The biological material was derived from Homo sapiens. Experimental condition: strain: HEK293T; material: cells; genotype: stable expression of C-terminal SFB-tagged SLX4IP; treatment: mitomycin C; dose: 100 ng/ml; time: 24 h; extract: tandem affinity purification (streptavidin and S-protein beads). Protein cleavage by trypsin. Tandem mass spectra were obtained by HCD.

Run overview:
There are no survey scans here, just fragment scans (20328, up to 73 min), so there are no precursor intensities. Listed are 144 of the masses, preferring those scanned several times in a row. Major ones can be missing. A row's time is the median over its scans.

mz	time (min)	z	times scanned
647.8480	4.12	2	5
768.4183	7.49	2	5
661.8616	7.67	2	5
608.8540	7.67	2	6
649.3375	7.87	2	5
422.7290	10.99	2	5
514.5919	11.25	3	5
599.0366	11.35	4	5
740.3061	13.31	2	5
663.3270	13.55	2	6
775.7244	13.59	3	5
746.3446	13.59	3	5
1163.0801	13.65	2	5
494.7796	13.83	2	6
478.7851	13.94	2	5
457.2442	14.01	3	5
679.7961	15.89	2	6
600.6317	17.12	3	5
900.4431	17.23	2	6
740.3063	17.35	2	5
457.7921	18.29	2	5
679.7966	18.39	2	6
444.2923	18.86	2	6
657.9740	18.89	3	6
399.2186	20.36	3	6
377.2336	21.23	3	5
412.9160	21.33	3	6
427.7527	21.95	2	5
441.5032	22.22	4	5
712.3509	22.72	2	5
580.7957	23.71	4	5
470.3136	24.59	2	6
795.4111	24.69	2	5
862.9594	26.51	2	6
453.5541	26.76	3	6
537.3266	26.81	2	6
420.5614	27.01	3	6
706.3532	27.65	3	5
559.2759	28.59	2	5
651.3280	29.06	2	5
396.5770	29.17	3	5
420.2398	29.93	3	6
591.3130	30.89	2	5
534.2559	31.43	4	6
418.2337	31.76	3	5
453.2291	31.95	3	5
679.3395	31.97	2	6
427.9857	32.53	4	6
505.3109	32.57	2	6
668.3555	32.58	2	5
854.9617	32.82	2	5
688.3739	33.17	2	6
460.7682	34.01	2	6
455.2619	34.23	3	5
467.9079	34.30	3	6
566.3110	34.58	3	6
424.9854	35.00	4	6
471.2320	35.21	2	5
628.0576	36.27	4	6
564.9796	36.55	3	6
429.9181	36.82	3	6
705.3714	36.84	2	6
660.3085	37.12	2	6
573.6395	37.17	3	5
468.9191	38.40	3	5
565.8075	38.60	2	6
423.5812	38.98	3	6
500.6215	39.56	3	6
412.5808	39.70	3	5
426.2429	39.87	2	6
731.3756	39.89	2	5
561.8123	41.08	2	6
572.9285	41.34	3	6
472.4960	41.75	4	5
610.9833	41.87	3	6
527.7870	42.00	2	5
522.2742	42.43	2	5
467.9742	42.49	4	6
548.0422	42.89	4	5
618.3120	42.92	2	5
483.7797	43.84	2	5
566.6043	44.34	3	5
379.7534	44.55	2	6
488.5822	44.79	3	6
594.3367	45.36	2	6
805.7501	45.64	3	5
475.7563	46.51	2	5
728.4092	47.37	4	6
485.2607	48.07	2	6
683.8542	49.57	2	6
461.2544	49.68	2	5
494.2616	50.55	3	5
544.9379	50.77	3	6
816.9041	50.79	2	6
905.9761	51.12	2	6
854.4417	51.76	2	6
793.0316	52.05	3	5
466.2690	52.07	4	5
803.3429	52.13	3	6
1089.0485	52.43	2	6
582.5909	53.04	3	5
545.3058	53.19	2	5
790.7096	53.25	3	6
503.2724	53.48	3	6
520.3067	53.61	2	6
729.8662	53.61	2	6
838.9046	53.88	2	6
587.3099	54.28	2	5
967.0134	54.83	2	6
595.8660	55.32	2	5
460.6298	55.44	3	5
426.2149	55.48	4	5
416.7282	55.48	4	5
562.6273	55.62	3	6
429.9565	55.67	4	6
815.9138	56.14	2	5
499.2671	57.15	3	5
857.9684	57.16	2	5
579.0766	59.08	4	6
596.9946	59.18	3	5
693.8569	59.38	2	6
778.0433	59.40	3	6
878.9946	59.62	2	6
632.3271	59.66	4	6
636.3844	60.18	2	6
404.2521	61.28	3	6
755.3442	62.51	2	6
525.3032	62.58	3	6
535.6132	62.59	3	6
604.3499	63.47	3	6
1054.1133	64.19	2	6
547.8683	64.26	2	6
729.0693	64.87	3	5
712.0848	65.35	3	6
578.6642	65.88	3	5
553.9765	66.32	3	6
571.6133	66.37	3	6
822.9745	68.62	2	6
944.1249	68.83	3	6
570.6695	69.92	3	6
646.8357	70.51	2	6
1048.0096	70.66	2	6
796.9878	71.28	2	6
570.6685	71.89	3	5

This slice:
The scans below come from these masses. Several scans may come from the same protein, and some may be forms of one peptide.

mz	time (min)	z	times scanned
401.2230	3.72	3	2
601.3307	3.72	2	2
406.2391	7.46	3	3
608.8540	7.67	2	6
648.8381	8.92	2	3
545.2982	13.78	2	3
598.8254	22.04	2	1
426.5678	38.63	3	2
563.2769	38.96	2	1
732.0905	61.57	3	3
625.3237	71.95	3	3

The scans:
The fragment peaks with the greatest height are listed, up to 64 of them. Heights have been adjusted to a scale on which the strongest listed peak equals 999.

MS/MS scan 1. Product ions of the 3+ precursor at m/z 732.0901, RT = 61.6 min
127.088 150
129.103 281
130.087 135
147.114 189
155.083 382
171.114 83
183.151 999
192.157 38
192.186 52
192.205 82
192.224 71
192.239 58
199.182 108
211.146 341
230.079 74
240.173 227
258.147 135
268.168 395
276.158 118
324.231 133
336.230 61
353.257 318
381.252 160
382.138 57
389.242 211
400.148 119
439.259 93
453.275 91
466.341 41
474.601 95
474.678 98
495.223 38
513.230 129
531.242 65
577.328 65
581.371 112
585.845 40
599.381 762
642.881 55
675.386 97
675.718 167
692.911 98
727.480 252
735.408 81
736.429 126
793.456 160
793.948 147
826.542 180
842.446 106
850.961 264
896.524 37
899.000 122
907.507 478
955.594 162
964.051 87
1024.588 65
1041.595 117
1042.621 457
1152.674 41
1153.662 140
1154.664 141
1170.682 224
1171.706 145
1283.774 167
Likeliest peptide: IGPILDNSTLQSEVKPILEK
Probability: 99%
From: Serine/threonine-protein phosphatase 2A 65 kDa regulatory subunit A alpha isoform (PPP2R1A, P30153)
Peak identities: internal PI-CO 183.151, y5 599.381, y16²⁺ 907.507, y9 1042.621, b3 268.168, internal GP 155.083, internal PI 211.146, a4 353.257, y1-H2O 129.103, y15²⁺ 850.961, y6 727.480, a3 240.173, y10 1170.682, y3 389.242, y1 147.114, y7 826.542, y11 1283.774, y18³⁺+i 675.718, y8 955.594, b4 381.252, y14²⁺ 793.456, internal GP-CO 127.088, y10-NH3+i 1154.664, y10-NH3 1153.662, y2-H2O 258.147, y1-NH3 130.087, internal PIL 324.231, y13²⁺ 736.429, y16-NH3²⁺ 899.000, y2 276.158, y5-H2O 581.371, y15-NH3²⁺ 842.446, y12²⁺ 692.911, y18³⁺ 675.386, internal PILD 439.259, internal PILE 453.275, y17²⁺ 964.051, b2 171.114, internal DN 230.079, y10-NH3²⁺ 577.328, y10-H2O 1152.674, y10²⁺ 585.845

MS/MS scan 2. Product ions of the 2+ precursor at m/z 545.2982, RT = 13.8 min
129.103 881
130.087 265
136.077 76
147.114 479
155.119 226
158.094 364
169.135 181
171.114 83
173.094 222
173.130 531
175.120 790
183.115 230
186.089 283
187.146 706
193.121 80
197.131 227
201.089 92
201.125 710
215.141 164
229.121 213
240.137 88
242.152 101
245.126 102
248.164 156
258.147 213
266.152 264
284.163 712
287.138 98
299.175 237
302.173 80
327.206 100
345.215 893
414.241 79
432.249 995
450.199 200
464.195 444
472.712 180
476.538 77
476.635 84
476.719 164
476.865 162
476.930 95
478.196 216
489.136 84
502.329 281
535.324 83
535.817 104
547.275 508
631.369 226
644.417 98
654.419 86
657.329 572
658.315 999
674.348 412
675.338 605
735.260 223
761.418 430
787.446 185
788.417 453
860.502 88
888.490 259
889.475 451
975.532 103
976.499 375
Likeliest peptide: LSTIQN(deam)SPTK
Probability: 99%
From: Protein SLX4IP (SLX4IP, Q5VYV7)
Peak identities: y6-NH3 658.315, y4 432.249, y3 345.215, y1-H2O 129.103, b3-H2O 284.163, b2 201.125, internal TI-CO 187.146, y6 675.338, y6-H2O 657.329, a2 173.130, y5 547.275, y1 147.114, y7 788.417, y8 889.475, y9 976.499, y1-NH3 130.087, b2-H2O 183.115, internal TI-H2O 197.131, internal TI 215.141, y2 248.164, internal IQ 242.152, y3-H2O 327.206, b3 302.173, y4-H2O 414.241

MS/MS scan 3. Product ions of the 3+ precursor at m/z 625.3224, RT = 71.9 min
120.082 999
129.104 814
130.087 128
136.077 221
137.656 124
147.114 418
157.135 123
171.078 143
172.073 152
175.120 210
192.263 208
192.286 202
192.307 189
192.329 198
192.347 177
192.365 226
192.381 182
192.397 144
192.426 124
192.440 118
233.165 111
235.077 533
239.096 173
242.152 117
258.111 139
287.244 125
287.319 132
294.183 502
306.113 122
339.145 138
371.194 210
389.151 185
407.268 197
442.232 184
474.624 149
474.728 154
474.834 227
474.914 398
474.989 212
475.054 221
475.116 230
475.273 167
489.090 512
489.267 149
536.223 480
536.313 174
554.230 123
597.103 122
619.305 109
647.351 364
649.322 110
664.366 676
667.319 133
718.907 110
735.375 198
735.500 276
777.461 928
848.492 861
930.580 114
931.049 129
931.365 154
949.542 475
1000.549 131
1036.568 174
Likeliest peptide: M(ox)SATFIGNSTAIQELFK
Probability: 65%
Lower-ranked matches: M(diox)AATFIGNSTAIQELFK, 15%; M(ox)ASTFIGNSTAIQELFK, 5%; MSSTFIGNSTAIQELFK, 5%
The fragments do not clearly separate these candidates.
Peak identities (top candidate): F immonium 120.082, y6 777.461, y7 848.492, y1-H2O 129.104, y5 664.366, b2 235.077, y2 294.183, b5-H2O 536.223, y8 949.542, y1 147.114, y5-NH3 647.351, internal IQE 371.194, y3 407.268, b4-H2O 389.151, internal AIQE 442.232, y4 536.313, y9 1036.568, y8²⁺ 475.273, internal GN 172.073, b2-CH4SO 171.078, internal QE 258.111, b6 667.319, y1-NH3 130.087, b5 554.230, b3 306.113, internal IQ 242.152

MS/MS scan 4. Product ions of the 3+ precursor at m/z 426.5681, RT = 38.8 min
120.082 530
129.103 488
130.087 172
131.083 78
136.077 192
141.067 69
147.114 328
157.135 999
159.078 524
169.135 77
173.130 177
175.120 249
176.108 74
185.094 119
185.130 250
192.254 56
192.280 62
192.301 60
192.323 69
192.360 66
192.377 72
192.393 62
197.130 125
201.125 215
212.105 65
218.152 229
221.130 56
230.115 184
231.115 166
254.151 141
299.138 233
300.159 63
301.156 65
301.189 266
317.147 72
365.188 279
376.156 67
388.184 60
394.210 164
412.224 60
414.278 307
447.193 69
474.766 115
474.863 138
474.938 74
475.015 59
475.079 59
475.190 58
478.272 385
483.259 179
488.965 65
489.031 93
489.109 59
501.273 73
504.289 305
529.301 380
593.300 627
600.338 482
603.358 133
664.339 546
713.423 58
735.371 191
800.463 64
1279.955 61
Likeliest peptide: AITGASLADIM(ox)AK
Probability: 99%
From: Large ribosomal subunit protein eL24 (RPL24, P83731)
Peak identities: a2 157.135, y5 593.300, y6 664.339, y1-H2O 129.103, y6-CH4SO 600.338, y4 478.272, y5-CH4SO 529.301, y1 147.114, y3 365.188, y3-CH4SO 301.189, b2 185.130, y2 218.152, y2-NH3 201.125, internal TGA 230.115, b6-H2O 483.259, y1-NH3 130.087, b6 501.273, internal TGAS 317.147, internal ADIM(ox) 447.193, internal DIM(ox) 376.156, internal TGA-H2O 212.105, y8-CH4SO 800.463, internal LAD 300.159, y7-CH4SO 713.423

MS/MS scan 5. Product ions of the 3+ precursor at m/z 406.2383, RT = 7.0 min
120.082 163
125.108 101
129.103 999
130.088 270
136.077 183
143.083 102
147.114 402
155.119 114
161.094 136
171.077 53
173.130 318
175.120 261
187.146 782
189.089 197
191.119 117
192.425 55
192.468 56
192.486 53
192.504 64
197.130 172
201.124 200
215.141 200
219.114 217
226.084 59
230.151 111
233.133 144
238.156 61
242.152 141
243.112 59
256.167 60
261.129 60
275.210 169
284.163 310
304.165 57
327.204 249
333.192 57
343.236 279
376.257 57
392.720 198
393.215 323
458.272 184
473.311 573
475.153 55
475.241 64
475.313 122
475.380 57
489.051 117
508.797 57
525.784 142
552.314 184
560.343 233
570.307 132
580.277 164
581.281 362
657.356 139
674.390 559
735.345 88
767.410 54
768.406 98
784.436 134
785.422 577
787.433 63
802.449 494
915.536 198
Compared with scan 2, this peptide measures about 127.11 Da heavier. Recurring here: that scan's b2 and y1. Shifted by that mass: that scan's y5 to 674.390 (y6 here), y6 to 802.449 (y7 here), y7 to 915.536 (y8 here).
Likeliest peptide: LSTIQNSPTKK
Probability: 99%
From: Protein SLX4IP (SLX4IP, Q5VYV7)
Peak identities: y1-H2O 129.103, internal TI-CO 187.146, y7-NH3 785.422, y4 473.311, y6 674.390, y7 802.449, y1 147.114, y7-NH3²⁺ 393.215, a2 173.130, b3-H2O 284.163, y1-NH3 130.088, internal PTK 327.204, y5 560.343, internal TI 215.141, b2 201.124, y7-H2O²⁺ 392.720, y8 915.536, internal ST 189.089, y8²⁺ 458.272, y10²⁺ 552.314, internal TI-H2O 197.130, y2 275.210, internal IQ 242.152, b6 657.356, internal ST-CO 161.094, y7-H2O 784.436, internal TK 230.151, internal QN 243.112, y3 376.257, y9²⁺ 508.797, internal ST-H2O 171.077

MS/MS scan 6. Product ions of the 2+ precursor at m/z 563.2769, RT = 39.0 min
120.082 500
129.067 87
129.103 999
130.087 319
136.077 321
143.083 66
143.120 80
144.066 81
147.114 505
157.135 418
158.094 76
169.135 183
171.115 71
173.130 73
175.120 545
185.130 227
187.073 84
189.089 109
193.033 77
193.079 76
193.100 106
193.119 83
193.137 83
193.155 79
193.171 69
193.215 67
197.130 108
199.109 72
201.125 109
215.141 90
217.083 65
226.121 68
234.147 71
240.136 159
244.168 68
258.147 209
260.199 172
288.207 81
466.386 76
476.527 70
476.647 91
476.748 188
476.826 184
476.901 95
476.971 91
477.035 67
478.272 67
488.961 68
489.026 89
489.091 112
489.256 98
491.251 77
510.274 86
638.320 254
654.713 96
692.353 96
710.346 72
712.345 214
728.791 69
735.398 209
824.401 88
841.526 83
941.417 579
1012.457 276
Likeliest peptide: LAGGDW(ox)FTSR
Probability: 75%
Lower-ranked matches: something unlisted, 25%
From: Serine/threonine-protein phosphatase 2A 65 kDa regulatory subunit A alpha isoform (PPP2R1A, P30153), if the peptide is right
Peak identities: y8 941.417, y1 175.120, F immonium 120.082, a2 157.135, y9 1012.457, b2 185.130, y5 712.345, y4 510.274, y1-NH3 158.094

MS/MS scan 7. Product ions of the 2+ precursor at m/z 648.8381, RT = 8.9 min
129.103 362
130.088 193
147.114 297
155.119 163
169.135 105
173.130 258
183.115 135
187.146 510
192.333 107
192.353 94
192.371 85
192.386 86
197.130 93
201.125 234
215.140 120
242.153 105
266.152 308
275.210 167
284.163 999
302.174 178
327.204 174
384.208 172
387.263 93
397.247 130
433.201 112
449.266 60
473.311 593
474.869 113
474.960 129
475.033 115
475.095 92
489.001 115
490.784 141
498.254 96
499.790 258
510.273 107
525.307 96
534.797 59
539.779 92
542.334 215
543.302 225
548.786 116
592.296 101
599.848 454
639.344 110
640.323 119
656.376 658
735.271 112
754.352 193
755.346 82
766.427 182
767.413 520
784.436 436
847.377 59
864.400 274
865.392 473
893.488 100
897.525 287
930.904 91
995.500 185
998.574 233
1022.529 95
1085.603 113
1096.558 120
Relative to scan 5, the neutral mass is about 79.97 Da heavier. Recurring here: scan 5's b2, y1, y2 and y4. Shifted by that mass, divided by the ion's charge: that scan's y6 to 754.352, y8 to 995.500, y8²⁺ to 498.254, y10²⁺ to 592.296.
Likeliest peptide: LSTIQNS(ph)PTKK
Probability: 99%
From: Protein SLX4IP (SLX4IP, Q5VYV7)
Peak identities: b3-H2O 284.163, y6-H3PO4 656.376, y4 473.311, internal TI-CO 187.146, y7-NH3 865.392, precursor-H3PO4²⁺ 599.848, y7-H3PO4 784.436, y1-H2O 129.103, y1 147.114, y8-H3PO4 897.525, y7-H2O 864.400, a2 173.130, y9-H3PO4²⁺ 499.790, b2 201.125, y9-H3PO4 998.574, y10-H3PO4²⁺ 543.302, y5-H3PO4 542.334, y6 754.352, y1-NH3 130.088, y8 995.500, b3 302.174, internal PTK 327.204, y2 275.210, b2-H2O 183.115, b4-H2O 397.247, y9 1096.558, internal TI 215.140, precursor-NH3²⁺ 640.323, y10-H3PO4 1085.603, y7-NH3²⁺ 433.201, b6-H2O 639.344, internal IQ 242.153, y10²⁺ 592.296, y8²⁺ 498.254, b5-H2O 525.307, internal TI-H2O 197.130, y9-H2O²⁺ 539.779, y8-H3PO4²⁺ 449.266

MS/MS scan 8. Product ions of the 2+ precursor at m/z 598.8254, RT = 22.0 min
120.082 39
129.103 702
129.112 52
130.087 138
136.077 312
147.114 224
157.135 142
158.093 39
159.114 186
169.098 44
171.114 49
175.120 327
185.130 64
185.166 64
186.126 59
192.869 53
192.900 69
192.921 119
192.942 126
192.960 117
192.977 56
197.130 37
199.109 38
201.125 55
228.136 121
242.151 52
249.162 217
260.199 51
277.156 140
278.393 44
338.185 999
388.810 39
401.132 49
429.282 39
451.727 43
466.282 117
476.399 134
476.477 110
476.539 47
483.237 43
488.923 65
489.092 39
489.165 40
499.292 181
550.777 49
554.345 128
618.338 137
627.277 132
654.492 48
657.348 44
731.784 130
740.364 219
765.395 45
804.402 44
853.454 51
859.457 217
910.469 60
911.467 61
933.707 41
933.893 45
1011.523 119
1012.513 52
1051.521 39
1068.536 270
Likeliest peptide: KGTGLLSSDYR
Probability: 99%
From: Zinc finger CCCH-type antiviral protein 1 (ZC3HAV1, Q7Z2W4)
Peak identities: y2 338.185, y1 175.120, Y immonium 136.077, y10 1068.536, y6 740.364, b9 859.457, y5 627.277, y9 1011.523, y8+i 911.467, y8 910.469, b2 186.126, y7 853.454, b2-NH3 169.098, y10-NH3 1051.521, y1-NH3 158.093

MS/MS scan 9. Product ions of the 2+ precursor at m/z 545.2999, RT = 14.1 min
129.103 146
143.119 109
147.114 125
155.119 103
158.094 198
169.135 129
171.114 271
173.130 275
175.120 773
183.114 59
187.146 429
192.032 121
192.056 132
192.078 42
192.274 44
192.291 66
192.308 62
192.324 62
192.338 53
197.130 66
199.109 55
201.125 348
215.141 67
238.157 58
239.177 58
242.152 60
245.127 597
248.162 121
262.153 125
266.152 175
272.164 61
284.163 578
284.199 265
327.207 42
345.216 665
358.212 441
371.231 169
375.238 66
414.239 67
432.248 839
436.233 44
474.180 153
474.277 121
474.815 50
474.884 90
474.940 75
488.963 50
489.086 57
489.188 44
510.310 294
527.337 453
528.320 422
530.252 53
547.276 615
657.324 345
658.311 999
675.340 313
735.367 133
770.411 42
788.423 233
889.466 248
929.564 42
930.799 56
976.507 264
The same precursor as scan 2 and at about the same time. Recurring here: scan 2's y2, y3, y4, y5, y6, y7, y8 and y9.
Likeliest peptide: LSTIQN(deam)SPTK
Probability: 99%
From: Protein SLX4IP (SLX4IP, Q5VYV7)
Peak identities: y6-NH3 658.311, y4 432.248, y3 345.216, y5 547.276, b3-H2O 284.163, internal TI-CO 187.146, b2 201.125, y6-H2O 657.324, y6 675.340, a2 173.130, internal PT-CO 171.114, y9 976.507, y8 889.466, y7 788.423, y1-H2O 129.103, y1 147.114, y2 248.162, internal TI 215.141, y4-H2O 414.239, internal TI-H2O 197.130, internal IQ 242.152, b2-H2O 183.114, internal PT 199.109, y5-NH3 530.252, y8-H2O²⁺ 436.233, y3-H2O 327.207, y7-H2O 770.411

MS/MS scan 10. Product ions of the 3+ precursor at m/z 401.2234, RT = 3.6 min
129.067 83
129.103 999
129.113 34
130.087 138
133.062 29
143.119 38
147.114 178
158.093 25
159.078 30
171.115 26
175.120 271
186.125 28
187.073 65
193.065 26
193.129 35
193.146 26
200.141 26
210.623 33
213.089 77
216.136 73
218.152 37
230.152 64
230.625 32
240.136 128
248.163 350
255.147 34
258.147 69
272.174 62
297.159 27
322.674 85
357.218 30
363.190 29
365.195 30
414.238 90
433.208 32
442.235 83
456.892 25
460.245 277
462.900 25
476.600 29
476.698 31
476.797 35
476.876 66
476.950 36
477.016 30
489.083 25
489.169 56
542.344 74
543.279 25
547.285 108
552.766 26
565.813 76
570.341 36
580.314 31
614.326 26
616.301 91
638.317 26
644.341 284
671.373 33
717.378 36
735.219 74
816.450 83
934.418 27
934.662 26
Likeliest peptide: AGEKVEKPDTK
Probability: 99%
From: Large ribosomal subunit protein eL6 (RPL6, Q02878)
Peak identities: y1-H2O 129.103, y2 248.163, y4 460.245, y1 147.114, y1-NH3 130.087, internal GEKV 414.238, b2 129.067, y4-H2O 442.235, y7 816.450, y10²⁺ 565.813, y2-H2O 230.152, y6 717.378, y4²⁺ 230.625, internal EKV 357.218, y3 363.190, b6 614.326

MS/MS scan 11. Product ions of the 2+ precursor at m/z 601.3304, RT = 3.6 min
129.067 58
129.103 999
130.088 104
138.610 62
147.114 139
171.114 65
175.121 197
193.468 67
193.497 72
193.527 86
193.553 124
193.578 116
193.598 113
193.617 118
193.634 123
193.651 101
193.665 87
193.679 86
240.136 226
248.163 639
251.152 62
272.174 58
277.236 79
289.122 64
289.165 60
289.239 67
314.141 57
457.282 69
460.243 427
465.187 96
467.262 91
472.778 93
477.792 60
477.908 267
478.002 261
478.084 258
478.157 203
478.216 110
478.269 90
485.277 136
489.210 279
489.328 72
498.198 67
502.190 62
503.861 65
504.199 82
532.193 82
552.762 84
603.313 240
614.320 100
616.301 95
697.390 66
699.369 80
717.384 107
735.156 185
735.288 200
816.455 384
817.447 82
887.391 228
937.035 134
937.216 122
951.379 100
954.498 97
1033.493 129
Same neutral mass as scan 10, at another charge and at about the same time. The peaks in common include scan 10's b2, b6, y1, y2, y4, y6 and y7.
Likeliest peptide: AGEKVEKPDTK
Probability: 99%
From: Large ribosomal subunit protein eL6 (RPL6, Q02878)
Peak identities: y1-H2O 129.103, y2 248.163, y4 460.243, y7 816.455, y1 147.114, b5 485.277, y6 717.384, y1-NH3 130.088, b6 614.320, b9 954.498, y8²⁺ 472.778, b5-H2O 467.262, y6-H2O 699.369, a5 457.282, b2 129.067

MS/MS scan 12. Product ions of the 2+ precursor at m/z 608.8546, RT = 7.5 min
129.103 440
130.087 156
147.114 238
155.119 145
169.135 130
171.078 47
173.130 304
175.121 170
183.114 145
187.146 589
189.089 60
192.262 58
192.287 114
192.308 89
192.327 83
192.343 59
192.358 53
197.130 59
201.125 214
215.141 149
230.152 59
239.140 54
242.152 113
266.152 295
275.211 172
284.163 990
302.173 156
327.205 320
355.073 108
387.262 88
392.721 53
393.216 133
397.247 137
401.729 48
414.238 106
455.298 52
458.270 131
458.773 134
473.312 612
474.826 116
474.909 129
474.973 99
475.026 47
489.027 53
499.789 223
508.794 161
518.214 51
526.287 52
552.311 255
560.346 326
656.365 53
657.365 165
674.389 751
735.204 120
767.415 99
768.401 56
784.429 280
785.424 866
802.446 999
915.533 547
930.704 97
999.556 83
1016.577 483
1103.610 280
Same neutral mass as scan 5, at another charge and at about the same time. Recurring here: that scan's y4, y5, y6, y7, y8, y8²⁺, y9²⁺ and y10²⁺.
Likeliest peptide: LSTIQNSPTKK
Probability: 99%
From: Protein SLX4IP (SLX4IP, Q5VYV7)
Peak identities: y7 802.446, b3-H2O 284.163, y7-NH3 785.424, y6 674.389, y4 473.312, internal TI-CO 187.146, y8 915.533, y9 1016.577, y1-H2O 129.103, y5 560.346, internal PTK 327.205, a2 173.130, y10 1103.610, y7-H2O 784.429, y10²⁺ 552.311, y1 147.114, y9-H2O²⁺ 499.789, b2 201.125, y2 275.211, b6 657.365, y9²⁺ 508.794, y1-NH3 130.087, b3 302.173, internal TI 215.141, b2-H2O 183.114, b4-H2O 397.247, y8²⁺+i 458.773, y7-NH3²⁺ 393.216, y8²⁺ 458.270, internal IQ 242.152, internal SPTK 414.238, y9-NH3 999.556, internal ST 189.089, internal TK 230.152, internal TI-H2O 197.130, y7-H2O²⁺ 392.721, b5-NH3 526.287, y4-H2O 455.298, y7²⁺ 401.729, internal ST-H2O 171.078

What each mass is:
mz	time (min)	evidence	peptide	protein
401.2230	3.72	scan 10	AGEKVEKPDTK	RPL6
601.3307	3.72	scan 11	AGEKVEKPDTK	RPL6
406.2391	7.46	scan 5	LSTIQNSPTKK	SLX4IP
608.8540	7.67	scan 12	LSTIQNSPTKK	SLX4IP
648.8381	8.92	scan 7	LSTIQNS(ph)PTKK	SLX4IP
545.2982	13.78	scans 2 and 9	LSTIQN(deam)SPTK	SLX4IP
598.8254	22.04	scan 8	KGTGLLSSDYR	ZC3HAV1
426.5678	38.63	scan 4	AITGASLADIM(ox)AK	RPL24
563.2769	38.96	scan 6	LAGGDW(ox)FTSR (uncertain)	PPP2R1A, if the peptide is right
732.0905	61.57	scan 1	IGPILDNSTLQSEVKPILEK	PPP2R1A
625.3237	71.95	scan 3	M(ox)SATFIGNSTAIQELFK (uncertain)	-

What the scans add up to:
- Scans 2, 5, 7, 9 and 12: 2 peptides of Protein SLX4IP (SLX4IP, Q5VYV7). These scans cover residues 390-400 of its 408 residues.